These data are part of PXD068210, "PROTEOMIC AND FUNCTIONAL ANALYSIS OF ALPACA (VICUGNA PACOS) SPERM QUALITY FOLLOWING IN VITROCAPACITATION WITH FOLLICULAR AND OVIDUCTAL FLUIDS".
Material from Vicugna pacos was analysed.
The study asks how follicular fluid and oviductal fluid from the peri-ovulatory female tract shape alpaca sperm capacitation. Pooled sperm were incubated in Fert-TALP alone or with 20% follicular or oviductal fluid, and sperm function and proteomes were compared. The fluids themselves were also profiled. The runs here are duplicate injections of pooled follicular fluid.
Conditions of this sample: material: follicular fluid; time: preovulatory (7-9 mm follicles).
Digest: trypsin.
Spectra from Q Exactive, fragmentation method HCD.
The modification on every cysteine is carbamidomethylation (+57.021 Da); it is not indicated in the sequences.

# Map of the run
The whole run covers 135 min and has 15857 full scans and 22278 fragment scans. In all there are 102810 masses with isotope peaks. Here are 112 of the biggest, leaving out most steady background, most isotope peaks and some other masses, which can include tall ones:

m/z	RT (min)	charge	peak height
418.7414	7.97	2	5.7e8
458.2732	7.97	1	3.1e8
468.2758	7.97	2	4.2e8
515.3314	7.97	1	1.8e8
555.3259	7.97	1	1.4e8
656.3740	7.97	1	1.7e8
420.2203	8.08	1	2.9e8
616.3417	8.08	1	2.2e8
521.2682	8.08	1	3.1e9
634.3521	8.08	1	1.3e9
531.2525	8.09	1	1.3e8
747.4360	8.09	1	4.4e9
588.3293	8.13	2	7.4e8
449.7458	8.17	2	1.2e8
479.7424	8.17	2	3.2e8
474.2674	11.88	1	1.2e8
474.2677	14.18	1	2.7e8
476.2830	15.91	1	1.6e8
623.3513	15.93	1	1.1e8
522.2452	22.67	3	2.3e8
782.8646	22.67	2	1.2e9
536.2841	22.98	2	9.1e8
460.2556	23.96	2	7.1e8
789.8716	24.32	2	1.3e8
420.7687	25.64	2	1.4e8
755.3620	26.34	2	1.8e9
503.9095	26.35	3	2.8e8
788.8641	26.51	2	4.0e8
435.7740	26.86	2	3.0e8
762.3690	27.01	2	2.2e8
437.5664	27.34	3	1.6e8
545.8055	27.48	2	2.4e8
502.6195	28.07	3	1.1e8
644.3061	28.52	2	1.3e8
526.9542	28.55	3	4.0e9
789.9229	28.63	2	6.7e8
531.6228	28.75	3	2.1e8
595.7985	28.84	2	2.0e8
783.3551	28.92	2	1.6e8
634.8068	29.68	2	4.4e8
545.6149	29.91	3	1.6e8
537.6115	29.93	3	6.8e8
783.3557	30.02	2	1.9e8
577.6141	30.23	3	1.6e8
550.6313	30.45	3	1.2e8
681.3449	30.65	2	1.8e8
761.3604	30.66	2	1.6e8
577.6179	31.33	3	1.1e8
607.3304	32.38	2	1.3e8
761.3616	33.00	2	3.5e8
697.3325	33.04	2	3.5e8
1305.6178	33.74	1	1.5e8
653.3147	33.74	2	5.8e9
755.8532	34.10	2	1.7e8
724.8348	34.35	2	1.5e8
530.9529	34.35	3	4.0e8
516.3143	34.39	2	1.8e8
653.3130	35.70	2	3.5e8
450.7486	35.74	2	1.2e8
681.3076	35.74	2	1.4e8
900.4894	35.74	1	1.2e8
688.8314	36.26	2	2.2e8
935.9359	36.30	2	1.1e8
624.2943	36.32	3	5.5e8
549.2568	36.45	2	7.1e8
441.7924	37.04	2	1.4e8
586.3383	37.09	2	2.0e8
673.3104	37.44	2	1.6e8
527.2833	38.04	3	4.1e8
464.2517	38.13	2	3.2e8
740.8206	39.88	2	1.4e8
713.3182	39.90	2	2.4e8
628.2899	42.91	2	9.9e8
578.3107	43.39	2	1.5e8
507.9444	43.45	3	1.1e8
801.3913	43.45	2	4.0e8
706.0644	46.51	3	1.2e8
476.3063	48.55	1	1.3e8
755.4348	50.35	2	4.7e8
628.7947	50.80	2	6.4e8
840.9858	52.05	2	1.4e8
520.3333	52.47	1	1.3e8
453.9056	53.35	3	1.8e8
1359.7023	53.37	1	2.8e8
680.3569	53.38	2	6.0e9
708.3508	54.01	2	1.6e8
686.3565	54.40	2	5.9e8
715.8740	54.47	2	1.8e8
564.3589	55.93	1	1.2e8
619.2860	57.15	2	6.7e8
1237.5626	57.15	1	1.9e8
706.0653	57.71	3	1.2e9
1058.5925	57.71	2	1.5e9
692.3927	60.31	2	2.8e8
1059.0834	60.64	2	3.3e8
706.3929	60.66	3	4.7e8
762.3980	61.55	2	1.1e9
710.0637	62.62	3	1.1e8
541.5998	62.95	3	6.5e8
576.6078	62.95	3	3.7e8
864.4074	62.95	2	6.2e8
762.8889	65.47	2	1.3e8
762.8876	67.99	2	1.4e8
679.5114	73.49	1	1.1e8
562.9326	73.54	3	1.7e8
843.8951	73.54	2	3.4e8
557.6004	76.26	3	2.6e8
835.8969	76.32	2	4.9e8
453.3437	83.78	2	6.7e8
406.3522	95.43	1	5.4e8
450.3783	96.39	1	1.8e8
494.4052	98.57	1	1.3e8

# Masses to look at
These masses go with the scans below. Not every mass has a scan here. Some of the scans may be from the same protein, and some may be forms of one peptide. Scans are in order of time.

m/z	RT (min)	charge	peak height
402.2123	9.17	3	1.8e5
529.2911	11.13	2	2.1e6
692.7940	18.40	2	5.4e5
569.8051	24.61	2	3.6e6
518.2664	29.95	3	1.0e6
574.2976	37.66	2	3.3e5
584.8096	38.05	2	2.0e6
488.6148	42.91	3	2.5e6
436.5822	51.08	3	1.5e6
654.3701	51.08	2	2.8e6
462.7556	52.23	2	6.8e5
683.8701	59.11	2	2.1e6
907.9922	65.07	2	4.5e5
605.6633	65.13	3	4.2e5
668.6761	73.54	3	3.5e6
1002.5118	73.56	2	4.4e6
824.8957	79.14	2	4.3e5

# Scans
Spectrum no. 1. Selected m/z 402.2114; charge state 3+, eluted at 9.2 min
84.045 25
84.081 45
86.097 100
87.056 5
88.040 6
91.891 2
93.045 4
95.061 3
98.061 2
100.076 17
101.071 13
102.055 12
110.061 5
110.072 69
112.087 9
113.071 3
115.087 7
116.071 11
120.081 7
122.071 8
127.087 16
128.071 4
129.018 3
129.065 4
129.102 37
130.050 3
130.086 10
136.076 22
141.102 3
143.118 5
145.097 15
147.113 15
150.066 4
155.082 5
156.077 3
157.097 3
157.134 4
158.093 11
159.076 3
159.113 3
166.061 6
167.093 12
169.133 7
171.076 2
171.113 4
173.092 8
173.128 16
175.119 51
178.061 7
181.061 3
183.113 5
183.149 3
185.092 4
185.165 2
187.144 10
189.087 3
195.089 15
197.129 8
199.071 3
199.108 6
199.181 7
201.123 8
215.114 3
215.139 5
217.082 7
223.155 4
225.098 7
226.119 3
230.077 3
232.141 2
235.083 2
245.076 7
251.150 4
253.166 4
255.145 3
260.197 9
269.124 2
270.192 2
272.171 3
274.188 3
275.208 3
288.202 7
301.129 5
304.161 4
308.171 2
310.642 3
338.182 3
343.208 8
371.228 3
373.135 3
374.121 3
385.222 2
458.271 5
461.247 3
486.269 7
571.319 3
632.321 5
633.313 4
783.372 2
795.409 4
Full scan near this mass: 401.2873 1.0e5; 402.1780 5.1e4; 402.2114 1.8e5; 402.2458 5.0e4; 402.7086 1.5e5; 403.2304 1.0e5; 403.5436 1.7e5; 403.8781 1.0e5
Peak labels: no assignments
Peptide call: no confident match

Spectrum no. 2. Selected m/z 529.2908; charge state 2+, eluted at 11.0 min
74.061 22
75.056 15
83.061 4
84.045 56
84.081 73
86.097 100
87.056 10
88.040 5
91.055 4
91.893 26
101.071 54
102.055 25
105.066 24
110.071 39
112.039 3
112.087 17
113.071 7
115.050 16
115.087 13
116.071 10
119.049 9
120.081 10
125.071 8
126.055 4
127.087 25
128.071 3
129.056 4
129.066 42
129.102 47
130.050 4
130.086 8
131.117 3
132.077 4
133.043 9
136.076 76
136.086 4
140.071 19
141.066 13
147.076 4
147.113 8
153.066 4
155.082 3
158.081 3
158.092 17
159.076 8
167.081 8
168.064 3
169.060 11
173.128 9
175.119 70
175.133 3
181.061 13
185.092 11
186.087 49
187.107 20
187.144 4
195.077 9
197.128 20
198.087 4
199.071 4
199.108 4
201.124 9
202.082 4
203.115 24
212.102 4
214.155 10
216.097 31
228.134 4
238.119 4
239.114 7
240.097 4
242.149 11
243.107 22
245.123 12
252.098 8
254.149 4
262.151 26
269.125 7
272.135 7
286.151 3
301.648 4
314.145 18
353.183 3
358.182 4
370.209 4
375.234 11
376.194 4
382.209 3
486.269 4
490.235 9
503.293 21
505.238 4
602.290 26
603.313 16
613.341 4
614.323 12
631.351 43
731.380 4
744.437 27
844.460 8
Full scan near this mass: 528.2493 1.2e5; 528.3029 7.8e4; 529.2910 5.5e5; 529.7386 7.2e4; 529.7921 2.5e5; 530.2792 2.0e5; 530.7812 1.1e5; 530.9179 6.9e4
Peak labels:
- y1, 175.119
- y2, 262.151
- y3, 375.234
- y4, 503.293
- y5, 631.351
- y6, 744.437
- b2, 129.066
- b3, 186.087
- b4, 314.145
- y2-NH3, 245.123
- y4-NH3, 486.269
- y5-H2O, 613.341
- y5-NH3, 614.323
- a2, 101.071
- a3, 158.092
- a4, 286.151
- internal-GGQ, 243.107
- internal-QIQ, 370.209
- imm(Q-NH3), 84.045
- imm(L/I), 86.097
- imm(R-NH3), 112.087
Peptide call: AGGQIQQISR
Probability: 99%
Lower-ranked matches: none

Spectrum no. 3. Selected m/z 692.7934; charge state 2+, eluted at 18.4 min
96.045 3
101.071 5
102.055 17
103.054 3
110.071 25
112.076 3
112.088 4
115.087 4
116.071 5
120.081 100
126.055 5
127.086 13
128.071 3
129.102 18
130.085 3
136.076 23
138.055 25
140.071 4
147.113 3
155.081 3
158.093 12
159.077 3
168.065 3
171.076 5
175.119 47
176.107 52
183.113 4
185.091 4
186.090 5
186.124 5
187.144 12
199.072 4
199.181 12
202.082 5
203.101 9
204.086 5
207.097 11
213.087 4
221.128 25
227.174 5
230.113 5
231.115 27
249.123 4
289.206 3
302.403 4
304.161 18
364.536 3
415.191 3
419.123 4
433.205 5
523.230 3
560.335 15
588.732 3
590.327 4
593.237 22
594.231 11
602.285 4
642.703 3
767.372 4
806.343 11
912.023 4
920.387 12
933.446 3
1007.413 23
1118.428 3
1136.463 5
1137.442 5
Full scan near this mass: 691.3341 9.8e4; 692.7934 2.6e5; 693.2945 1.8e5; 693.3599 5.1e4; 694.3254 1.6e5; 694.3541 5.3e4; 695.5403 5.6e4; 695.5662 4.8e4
Peak labels:
- y1, 175.119
- y2, 304.161
- y3, 433.205
- y4, 593.237
- y6, 806.343
- y7, 920.387
- y8, 1007.413
- y9, 1136.463
- b2, 249.123
- y1-NH3, 158.093
- y3-H2O, 415.191
- b2-H2O, 231.115
- a2, 221.128
- internal-SN, 202.082
- internal-CEE, 419.123
- imm(E), 102.055
- imm(R-NH3), 112.088
- imm(F), 120.081
Peptide call: FTESNNVCEER
Probability: 99%
Lower-ranked matches: none

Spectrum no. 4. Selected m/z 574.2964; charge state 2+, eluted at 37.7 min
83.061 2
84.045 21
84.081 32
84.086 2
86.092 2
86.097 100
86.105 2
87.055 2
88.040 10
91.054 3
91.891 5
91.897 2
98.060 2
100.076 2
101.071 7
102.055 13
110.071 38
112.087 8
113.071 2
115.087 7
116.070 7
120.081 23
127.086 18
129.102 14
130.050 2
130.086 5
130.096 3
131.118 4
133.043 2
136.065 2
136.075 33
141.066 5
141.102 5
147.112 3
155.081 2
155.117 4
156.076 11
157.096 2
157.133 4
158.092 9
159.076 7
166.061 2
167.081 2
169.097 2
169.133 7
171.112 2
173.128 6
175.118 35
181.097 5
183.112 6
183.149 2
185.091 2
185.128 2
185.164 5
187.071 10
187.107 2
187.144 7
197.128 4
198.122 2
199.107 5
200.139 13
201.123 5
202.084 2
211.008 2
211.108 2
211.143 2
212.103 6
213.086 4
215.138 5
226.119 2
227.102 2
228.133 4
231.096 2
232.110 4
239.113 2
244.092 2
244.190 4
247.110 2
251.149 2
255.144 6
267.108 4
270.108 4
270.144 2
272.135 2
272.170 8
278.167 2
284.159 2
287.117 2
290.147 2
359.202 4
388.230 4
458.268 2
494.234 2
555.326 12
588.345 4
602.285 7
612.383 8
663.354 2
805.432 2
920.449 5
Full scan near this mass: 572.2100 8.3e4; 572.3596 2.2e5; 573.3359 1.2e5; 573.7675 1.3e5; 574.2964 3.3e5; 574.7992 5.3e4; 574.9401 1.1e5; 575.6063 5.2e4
Peak labels: no assignments
Peptide call: unidentified

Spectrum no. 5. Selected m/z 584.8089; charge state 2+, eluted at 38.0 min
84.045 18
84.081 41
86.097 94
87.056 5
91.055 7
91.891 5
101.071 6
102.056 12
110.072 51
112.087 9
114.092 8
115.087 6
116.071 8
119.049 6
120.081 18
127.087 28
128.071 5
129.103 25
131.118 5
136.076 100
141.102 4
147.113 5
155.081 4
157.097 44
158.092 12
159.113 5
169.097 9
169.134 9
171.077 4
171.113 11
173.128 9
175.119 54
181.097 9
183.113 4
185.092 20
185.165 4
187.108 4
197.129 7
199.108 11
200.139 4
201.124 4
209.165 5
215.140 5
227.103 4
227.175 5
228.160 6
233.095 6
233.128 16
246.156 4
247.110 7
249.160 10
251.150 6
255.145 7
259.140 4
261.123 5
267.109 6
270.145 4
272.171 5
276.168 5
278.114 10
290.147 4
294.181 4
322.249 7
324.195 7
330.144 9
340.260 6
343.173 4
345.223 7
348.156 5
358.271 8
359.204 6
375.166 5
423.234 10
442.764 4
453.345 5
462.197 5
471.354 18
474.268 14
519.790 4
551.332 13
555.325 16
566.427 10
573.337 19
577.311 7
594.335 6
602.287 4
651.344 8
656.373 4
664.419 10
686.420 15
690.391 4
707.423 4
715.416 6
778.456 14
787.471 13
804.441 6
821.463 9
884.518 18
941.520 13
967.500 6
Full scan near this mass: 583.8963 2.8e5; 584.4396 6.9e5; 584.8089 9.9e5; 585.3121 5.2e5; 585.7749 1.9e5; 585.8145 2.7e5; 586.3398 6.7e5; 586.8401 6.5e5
Peak labels:
- y1, 175.119
- y2, 276.168
- y3, 423.234
- y4, 594.335
- y5, 707.423
- y6, 821.463
- b2, 185.092
- b3, 348.156
- b4, 462.197
- y1-NH3, 158.092
- y2-NH3, 259.140
- y4-NH3, 577.311
- y5-NH3, 690.391
- y6-NH3, 804.441
- y7-NH3, 967.500
- b3-H2O, 330.144
- a2, 157.097
- internal-PYN, 375.166
- imm(L/I), 86.097
- imm(N), 87.056
- imm(R-NH3), 112.087
- imm(F), 120.081
- imm(Y), 136.076
Peptide call: SPYNIK(carb)FTR
Probability: 90%
Lower-ranked matches: none

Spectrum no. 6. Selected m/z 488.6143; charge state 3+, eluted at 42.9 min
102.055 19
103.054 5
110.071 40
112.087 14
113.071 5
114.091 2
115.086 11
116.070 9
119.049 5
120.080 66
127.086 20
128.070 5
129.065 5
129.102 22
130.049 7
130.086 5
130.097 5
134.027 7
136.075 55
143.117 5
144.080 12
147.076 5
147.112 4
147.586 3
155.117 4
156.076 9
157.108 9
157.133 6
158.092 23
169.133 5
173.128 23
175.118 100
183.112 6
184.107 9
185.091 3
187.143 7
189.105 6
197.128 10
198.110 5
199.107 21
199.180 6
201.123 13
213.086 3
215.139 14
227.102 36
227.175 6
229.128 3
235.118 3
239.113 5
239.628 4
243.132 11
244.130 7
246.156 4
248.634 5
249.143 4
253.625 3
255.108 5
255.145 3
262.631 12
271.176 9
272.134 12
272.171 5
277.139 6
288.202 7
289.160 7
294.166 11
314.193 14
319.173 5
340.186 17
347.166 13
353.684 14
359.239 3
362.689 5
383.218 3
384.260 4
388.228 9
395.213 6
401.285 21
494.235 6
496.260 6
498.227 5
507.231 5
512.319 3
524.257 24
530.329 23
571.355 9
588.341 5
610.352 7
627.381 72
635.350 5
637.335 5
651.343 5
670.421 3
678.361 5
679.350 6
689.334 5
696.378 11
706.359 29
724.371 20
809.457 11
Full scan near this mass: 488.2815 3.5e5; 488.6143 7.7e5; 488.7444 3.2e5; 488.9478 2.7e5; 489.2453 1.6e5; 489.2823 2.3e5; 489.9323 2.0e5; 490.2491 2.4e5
Peak labels:
- y1, 175.118
- y2, 288.202
- y3, 401.285
- y4, 530.329
- y5, 627.381
- y5++, 314.193
- b2, 294.166
- b2++, 147.586
- b3, 395.213
- b3++, 198.110
- b4, 524.257
- b4++, 262.631
- b5, 637.335
- b5++, 319.173
- b6, 724.371
- b6++, 362.689
- y1-H2O, 157.108
- y1-NH3, 158.092
- y2-NH3, 271.176
- y3-NH3, 384.260
- y4-H2O, 512.319
- y5-NH3, 610.352
- b2-NH3, 277.139
- b3-H2O++, 189.105
- b4-NH3, 507.231
- b4-H2O++, 253.625
- b6-H2O, 706.359
- b6-H2O++, 353.684
- a4, 496.260
- a6, 696.378
- internal-LS-CO, 173.128
- internal-LS-H2O, 183.112
- internal-PE-CO, 199.107
- internal-LL-CO, 199.180
- internal-LS, 201.123
- internal-EL-CO, 215.139
- internal-PE, 227.102
- internal-LL, 227.175
- internal-HT, 239.113
- internal-EL, 243.132
- internal-IPE, 340.186
- imm(E), 102.055
- imm(H), 110.071
- imm(R-NH3), 112.087
Peptide call: RHTELSIPELLR
Probability: 99%
Lower-ranked matches: none

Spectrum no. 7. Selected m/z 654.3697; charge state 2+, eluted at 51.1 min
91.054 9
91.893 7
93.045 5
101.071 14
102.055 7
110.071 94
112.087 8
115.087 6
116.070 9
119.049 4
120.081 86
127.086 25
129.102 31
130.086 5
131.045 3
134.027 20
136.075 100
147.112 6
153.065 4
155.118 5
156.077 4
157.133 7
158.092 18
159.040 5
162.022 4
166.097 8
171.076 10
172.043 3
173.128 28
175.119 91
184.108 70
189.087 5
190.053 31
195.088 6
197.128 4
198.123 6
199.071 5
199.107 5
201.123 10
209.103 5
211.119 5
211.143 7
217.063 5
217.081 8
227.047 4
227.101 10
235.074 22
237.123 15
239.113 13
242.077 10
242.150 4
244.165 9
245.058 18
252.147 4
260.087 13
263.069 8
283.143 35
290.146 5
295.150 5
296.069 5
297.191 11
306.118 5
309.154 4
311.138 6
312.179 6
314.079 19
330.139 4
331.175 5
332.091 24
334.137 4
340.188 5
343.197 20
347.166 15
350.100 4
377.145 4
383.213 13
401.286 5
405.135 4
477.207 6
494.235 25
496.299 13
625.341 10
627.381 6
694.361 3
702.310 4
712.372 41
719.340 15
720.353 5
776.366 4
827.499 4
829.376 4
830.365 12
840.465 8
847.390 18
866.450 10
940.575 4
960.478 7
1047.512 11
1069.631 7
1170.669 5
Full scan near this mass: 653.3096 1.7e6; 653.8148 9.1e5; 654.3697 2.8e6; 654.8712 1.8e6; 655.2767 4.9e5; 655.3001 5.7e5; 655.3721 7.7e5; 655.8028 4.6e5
Compared with scan 6, the neutral mass is about 156.10 Da lighter. The peaks in common include that scan's y1, y3 and y5. Moved by the same mass: scan 6's b3 to 239.113 (b2 here).
Peak labels:
- y1, 175.119
- y3, 401.286
- y5, 627.381
- y7, 827.499
- y8, 940.575
- y9, 1069.631
- y10, 1170.669
- b2, 239.113
- y1-NH3, 158.092
- a2, 211.119
- imm(E), 102.055
- imm(H), 110.071
- imm(R-NH3), 112.087
Peptide call: HTELSIPELLR
Probability: 99%
Lower-ranked matches: none

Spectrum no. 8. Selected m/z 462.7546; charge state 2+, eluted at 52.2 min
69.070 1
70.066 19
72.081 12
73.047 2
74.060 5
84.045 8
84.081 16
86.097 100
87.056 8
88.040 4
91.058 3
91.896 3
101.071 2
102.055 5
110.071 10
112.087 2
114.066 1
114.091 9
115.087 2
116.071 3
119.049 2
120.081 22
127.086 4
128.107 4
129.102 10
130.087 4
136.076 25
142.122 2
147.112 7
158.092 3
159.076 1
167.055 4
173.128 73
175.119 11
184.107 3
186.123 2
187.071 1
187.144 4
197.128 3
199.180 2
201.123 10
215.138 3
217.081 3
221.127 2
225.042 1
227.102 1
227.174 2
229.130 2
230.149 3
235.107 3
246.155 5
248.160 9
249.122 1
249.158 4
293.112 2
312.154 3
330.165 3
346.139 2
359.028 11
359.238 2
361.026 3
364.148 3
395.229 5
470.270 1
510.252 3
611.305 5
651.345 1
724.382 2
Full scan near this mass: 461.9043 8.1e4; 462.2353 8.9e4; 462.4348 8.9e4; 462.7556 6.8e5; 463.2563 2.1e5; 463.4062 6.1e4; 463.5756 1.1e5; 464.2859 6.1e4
Peak labels:
- y1, 147.112
- y2, 248.160
- y3, 395.229
- y4, 510.252
- y5, 611.305
- y6, 724.382
- b2, 201.123
- y1-H2O, 129.102
- y1-NH3, 130.087
- y2-H2O, 230.149
- a2, 173.128
- internal-LT-CO, 187.144
- internal-LT-H2O, 197.128
- internal-LL-CO, 199.180
- internal-LT, 215.138
- internal-TD, 217.081
- internal-FT-CO, 221.127
- internal-LL, 227.174
- internal-FT, 249.122
- internal-LTD-H2O, 312.154
- internal-LTD, 330.165
- internal-TDF-H2O, 346.139
- internal-TDF, 364.148
- imm(T), 74.060
- imm(K-NH3), 84.081
- imm(L/I), 86.097
- imm(D), 88.040
- imm(F), 120.081
Peptide call: SLLTDFTK
Probability: 90%
Lower-ranked matches: none

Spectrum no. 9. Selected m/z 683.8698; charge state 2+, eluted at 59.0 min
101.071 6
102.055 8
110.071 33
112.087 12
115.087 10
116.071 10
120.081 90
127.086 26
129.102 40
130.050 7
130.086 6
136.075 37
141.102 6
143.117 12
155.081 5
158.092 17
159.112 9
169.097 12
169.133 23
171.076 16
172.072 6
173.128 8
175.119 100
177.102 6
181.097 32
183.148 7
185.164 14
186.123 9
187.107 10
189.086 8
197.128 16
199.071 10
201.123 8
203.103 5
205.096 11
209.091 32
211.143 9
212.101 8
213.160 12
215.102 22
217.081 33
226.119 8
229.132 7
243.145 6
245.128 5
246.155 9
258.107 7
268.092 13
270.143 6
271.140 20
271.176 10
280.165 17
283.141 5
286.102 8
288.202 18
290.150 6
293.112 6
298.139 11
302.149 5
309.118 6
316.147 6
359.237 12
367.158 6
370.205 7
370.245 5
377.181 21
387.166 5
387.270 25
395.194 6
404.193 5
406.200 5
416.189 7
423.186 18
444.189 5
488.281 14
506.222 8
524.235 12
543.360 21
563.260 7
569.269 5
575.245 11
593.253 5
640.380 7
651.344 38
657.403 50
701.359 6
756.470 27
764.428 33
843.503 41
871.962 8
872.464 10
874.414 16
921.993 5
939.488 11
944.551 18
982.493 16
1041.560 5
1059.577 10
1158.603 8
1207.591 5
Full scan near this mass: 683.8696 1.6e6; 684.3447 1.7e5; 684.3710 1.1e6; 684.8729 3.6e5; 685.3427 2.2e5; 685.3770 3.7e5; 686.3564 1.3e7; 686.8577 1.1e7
Peak labels:
- y1, 175.119
- y2, 288.202
- y3, 387.270
- y5, 543.360
- y6, 657.403
- y7, 756.470
- y8, 843.503
- y9, 944.551
- y10, 1059.577
- b2, 209.091
- b4, 423.186
- b5, 524.235
- y1-NH3, 158.092
- y2-NH3, 271.176
- y3-NH3, 370.245
- y6-NH3, 640.380
- y10-H2O, 1041.560
- b3-H2O, 290.150
- b5-H2O, 506.222
- b6-H2O, 593.253
- a2, 181.097
- a3, 280.165
- a4, 395.194
- internal-VNG, 271.140
- internal-VDT-H2O, 298.139
- internal-VDT, 316.147
- internal-VNGV, 370.205
- imm(Q), 101.071
- imm(R-NH3), 112.087
Peptide call: (pyro)-QPVDTSVNGVVIR
Probability: 99%
Lower-ranked matches: none

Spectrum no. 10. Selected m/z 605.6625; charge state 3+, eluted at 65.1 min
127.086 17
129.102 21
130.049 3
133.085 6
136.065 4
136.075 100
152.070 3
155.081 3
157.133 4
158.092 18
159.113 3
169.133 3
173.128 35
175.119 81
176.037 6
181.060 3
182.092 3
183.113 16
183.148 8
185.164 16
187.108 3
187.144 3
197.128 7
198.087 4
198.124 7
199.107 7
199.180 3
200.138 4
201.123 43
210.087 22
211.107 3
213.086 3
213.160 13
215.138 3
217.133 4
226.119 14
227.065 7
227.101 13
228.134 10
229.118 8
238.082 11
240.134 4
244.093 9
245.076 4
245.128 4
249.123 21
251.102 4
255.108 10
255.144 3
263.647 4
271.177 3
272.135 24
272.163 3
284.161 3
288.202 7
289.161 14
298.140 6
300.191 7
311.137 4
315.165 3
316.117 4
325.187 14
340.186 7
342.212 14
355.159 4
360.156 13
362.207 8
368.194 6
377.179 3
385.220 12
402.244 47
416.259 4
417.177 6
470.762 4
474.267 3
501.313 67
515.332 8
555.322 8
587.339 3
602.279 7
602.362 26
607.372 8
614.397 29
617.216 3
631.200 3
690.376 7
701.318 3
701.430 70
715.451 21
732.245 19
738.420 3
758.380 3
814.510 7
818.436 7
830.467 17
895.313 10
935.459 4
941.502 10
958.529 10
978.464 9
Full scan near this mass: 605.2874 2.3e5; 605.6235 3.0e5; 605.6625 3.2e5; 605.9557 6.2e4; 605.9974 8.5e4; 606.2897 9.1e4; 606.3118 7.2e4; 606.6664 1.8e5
Peak labels:
- y1, 175.119
- y2, 288.202
- y3, 416.259
- y4, 515.332
- y5, 602.362
- y6, 715.451
- y7, 830.467
- y8, 958.529
- b3, 342.212
- b7, 758.380
- y1-NH3, 158.092
- y2-NH3, 271.177
- y8-NH3, 941.502
- y8-H2O++, 470.762
- b2-NH3, 226.119
- b3-NH3, 325.187
- internal-LSV, 300.191
- internal-SVQ, 315.165
- internal-PFD, 360.156
- internal-PFDG, 417.177
Peptide call: K(carb)AVPFDGVQDLSVQIR
Probability: 80%
Lower-ranked matches: (carb)-KAVPFDGVQDLSVQIR, 5%
These differ only in where the modification sits.

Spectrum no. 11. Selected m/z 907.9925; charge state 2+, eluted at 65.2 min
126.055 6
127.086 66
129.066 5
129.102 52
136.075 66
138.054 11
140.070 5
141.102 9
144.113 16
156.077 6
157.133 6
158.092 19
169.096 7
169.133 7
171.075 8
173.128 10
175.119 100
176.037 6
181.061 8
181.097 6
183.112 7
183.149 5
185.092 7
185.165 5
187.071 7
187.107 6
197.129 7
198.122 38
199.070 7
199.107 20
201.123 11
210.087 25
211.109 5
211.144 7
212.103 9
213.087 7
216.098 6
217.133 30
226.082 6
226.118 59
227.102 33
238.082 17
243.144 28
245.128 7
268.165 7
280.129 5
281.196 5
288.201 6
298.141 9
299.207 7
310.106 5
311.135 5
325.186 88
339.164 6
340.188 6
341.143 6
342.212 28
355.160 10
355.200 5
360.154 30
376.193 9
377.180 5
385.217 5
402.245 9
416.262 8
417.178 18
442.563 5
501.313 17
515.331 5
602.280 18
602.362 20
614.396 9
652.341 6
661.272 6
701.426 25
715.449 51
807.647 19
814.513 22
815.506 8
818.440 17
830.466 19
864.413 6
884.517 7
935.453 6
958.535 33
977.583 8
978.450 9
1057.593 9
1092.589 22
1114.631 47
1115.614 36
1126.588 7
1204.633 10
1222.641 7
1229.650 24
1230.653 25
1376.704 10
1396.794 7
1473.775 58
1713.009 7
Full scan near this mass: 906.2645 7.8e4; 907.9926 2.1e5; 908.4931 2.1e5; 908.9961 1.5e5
Peak labels:
- y1, 175.119
- y2, 288.201
- y3, 416.262
- y4, 515.331
- y5, 602.362
- y6, 715.449
- y7, 830.466
- y8, 958.535
- y9, 1057.593
- y10, 1114.631
- y11, 1229.650
- y12, 1376.704
- y13, 1473.775
- b2, 243.144
- b3, 342.212
- y1-NH3, 158.092
- b2-NH3, 226.118
- b3-NH3, 325.186
- a1, 144.113
- internal-AVP, 268.165
- internal-PFD, 360.154
- internal-PFDG, 417.178
- y11 M+1, 1230.653
Peptide call: K(carb)AVPFDGVQDLSVQIR
Probability: 80%
Lower-ranked matches: none of these, 20%

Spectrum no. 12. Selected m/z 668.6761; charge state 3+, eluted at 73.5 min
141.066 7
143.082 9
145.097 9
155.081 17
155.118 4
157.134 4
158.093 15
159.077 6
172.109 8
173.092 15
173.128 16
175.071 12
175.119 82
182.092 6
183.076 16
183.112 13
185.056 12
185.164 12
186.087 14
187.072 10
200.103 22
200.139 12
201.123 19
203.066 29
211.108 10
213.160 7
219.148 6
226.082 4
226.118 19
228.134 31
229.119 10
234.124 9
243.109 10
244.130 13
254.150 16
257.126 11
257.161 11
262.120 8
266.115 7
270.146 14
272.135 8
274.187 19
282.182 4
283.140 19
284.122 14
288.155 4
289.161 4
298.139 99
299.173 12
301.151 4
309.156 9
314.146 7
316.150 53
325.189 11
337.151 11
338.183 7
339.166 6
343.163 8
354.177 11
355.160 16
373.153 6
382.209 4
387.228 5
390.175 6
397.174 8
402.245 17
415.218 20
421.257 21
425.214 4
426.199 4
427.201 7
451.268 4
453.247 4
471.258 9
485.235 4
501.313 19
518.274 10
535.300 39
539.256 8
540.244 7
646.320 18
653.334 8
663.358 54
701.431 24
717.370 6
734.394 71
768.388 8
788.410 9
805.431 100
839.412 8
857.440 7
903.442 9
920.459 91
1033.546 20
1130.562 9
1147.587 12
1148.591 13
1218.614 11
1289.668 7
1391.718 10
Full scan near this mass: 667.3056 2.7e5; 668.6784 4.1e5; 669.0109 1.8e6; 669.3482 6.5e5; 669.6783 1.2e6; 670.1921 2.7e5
Peak labels:
- y1, 175.119
- y2, 274.187
- y3, 421.257
- y4, 535.300
- y5, 663.358
- y6, 734.394
- y7, 805.431
- y8, 920.459
- y9, 1033.546
- y10, 1147.587
- y11, 1218.614
- y12, 1289.668
- b2, 203.066
- b3, 316.150
- b4, 415.218
- b9, 857.440
- y1-NH3, 158.093
- y2-NH3, 257.161
- y4-NH3, 518.274
- y6-NH3, 717.370
- y7-NH3, 788.410
- y10-NH3, 1130.562
- b2-H2O, 185.056
- b3-H2O, 298.139
- b8-H2O, 768.388
- a2, 175.071
- a3, 288.155
- internal-AA, 143.082
- internal-AT-CO, 145.097
- internal-AT-H2O, 155.081
- internal-DA-CO, 159.077
- internal-QA-CO, 172.109
- internal-AT, 173.092
- internal-SL-CO, 173.128
- internal-SL-H2O, 183.112
- internal-LV-CO, 185.164
- internal-AN, 186.087
- internal-DA, 187.072
- internal-QA, 200.103
- internal-VQ-CO, 200.139
- internal-SL, 201.123
- internal-LV, 213.160
- internal-ATA-H2O, 226.118
- internal-VQ, 228.134
- internal-LD, 229.119
- internal-NF-CO, 234.124
- internal-QN, 243.109
- internal-ATA, 244.130
- internal-AAN, 257.126
- internal-NF, 262.120
- internal-QAT-H2O, 283.140
- internal-VQA, 299.173
- internal-QAT, 301.151
- internal-AQN, 314.146
- internal-NLD, 343.163
- internal-QNF, 390.175
- y10 M+1, 1148.591
Peptide call: DSLVQATAANLDAAQNFVR
Probability: 99%
Lower-ranked matches: none

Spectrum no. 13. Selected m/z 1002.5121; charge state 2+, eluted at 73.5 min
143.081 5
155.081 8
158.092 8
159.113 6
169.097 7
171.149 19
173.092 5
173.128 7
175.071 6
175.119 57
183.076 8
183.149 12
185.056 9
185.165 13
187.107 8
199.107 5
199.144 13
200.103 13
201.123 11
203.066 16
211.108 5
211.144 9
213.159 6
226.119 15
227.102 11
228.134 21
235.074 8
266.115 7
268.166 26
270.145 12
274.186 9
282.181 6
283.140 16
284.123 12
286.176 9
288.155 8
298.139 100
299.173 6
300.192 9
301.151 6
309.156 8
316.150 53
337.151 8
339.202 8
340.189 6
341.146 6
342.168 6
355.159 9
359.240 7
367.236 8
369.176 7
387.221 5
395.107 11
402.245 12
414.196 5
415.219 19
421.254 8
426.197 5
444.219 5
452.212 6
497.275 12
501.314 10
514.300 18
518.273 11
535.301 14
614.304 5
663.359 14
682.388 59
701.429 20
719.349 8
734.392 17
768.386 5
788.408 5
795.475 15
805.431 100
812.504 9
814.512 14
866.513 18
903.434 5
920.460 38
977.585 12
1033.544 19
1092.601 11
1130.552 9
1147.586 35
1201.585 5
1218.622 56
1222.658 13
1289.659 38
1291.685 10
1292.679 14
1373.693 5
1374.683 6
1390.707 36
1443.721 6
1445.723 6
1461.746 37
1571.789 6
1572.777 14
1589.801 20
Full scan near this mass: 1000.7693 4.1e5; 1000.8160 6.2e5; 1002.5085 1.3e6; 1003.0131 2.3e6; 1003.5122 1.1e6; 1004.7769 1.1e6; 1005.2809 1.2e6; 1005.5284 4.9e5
The same neutral mass as scan 12, at another charge and at about the same time. The peaks in common include scan 12's y5, y6, y7, y8, y9, y10, y11 and y12.
Peak labels:
- y1, 175.119
- y2, 274.186
- y3, 421.254
- y4, 535.301
- y5, 663.359
- y6, 734.392
- y7, 805.431
- y8, 920.460
- y9, 1033.544
- y10, 1147.586
- y11, 1218.622
- y12, 1289.659
- y13, 1390.707
- y14, 1461.746
- y15, 1589.801
- b2, 203.066
- b3, 316.150
- b4, 415.219
- y1-NH3, 158.092
- y4-NH3, 518.273
- y7-NH3, 788.408
- y8-NH3, 903.434
- y10-NH3, 1130.552
- y11-NH3, 1201.585
- y14-H2O, 1443.721
- y15-H2O, 1571.789
- y15-NH3, 1572.777
- b2-H2O, 185.056
- b3-H2O, 298.139
- b8-H2O, 768.386
- a2, 175.071
- a3, 288.155
- a4, 387.221
- internal-AA, 143.081
- internal-AT-H2O, 155.081
- internal-AT, 173.092
- internal-SL-CO, 173.128
- internal-LV-CO, 185.165
- internal-QA, 200.103
- internal-SL, 201.123
- internal-LV, 213.159
- internal-VQ, 228.134
- internal-SLV-H2O, 282.181
- internal-QAT-H2O, 283.140
- internal-VQA, 299.173
- internal-SLV, 300.192
- internal-QAT, 301.151
- internal-ANLD, 414.196
Peptide call: DSLVQATAANLDAAQNFVR
Probability: 99%
Lower-ranked matches: none

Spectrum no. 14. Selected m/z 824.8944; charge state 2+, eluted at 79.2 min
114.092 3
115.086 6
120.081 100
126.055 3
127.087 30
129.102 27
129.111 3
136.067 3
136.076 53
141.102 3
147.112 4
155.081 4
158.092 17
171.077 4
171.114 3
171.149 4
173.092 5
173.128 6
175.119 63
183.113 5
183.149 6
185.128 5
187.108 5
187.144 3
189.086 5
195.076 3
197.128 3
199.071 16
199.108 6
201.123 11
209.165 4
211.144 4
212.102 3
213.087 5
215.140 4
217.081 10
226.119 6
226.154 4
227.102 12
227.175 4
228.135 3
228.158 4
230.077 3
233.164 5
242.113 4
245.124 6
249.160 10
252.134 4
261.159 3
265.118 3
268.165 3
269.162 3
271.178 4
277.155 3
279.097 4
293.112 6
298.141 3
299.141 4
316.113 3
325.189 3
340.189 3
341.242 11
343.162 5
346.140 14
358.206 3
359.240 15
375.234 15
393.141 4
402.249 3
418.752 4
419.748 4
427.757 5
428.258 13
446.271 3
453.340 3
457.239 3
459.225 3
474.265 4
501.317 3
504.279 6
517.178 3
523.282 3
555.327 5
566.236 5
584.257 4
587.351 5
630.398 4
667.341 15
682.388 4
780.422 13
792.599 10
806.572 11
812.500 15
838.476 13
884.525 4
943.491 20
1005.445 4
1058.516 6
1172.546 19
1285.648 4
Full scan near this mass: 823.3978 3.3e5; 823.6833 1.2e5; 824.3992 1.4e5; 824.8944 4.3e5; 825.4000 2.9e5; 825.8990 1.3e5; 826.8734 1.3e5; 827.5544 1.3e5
Peak labels:
- y1, 175.119
- y3, 375.234
- y4, 504.279
- y5, 667.341
- y6, 780.422
- y7, 943.491
- y8, 1058.516
- y9, 1172.546
- y10, 1285.648
- b2, 217.081
- y1-NH3, 158.092
- y2-NH3, 245.124
- y3-NH3, 358.206
- b2-H2O, 199.071
- b3-H2O, 346.140
- b4-H2O, 459.225
- a2, 189.086
- internal-IS-CO, 173.128
- internal-IS-H2O, 183.113
- internal-IS, 201.123
- internal-LN, 228.135
- internal-NN(deam), 230.077
- internal-FL-CO, 233.164
- internal-YI-CO, 249.160
- internal-FL, 261.159
- internal-YE-CO, 265.118
- internal-YI, 277.155
- internal-N(deam)Y, 279.097
- internal-YE, 293.112
- internal-LNN(deam), 343.162
- internal-NN(deam)Y, 393.141
- imm(F), 120.081
- imm(Y), 136.076
Peptide call: ESFLNN(deam)YIYEISR
Probability: 95%
Lower-ranked matches: none

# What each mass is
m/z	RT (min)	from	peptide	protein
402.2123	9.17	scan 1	unknown	-
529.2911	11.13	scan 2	AGGQIQQISR	Complement C3 (A0ABM5C6N6)
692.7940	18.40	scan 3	FTESNNVCEER	AFM
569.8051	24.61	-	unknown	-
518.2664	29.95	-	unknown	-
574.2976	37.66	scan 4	unknown	-
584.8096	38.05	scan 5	SPYNIK(carb)FTR	Complement C3 (A0ABM5C6N6)
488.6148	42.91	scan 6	RHTELSIPELLR	AFM
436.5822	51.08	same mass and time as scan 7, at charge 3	HTELSIPELLR	AFM
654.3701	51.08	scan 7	HTELSIPELLR	AFM
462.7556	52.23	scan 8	SLLTDFTK	AFM
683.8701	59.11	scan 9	(pyro)-QPVDTSVNGVVIR	ITIH1
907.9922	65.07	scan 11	K(carb)AVPFDGVQDLSVQIR (uncertain)	Complement C3 (A0ABM5C6N6), if the peptide is right
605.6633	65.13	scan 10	K(carb)AVPFDGVQDLSVQIR (site uncertain)	Complement C3 (A0ABM5C6N6)
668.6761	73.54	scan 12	DSLVQATAANLDAAQNFVR	ITIH1
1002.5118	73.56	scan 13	DSLVQATAANLDAAQNFVR	ITIH1
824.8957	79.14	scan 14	ESFLNN(deam)YIYEISR	AFM

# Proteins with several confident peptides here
- Scans 2, 5 and 10: 3 peptides of Complement C3 (LOC102538252, A0ABM5C6N6). These scans cover residues 350-358, 885-894 and 1214-1229 of its 1350 residues. Scan 11 may belong here too.
- Scans 3, 6, 7, 8 and 14: 5 peptides of Afamin (AFM, A0A6I9IGR6). These scans cover residues 156-168, 333-343, 361-372 and 568-575 of its 604 residues.
- Scans 9, 12 and 13: 2 peptides of Inter-alpha-trypsin inhibitor heavy chain H1 (ITIH1, A0A6I9HWR8). These scans cover residues 41-53 and 341-359 of its 910 residues.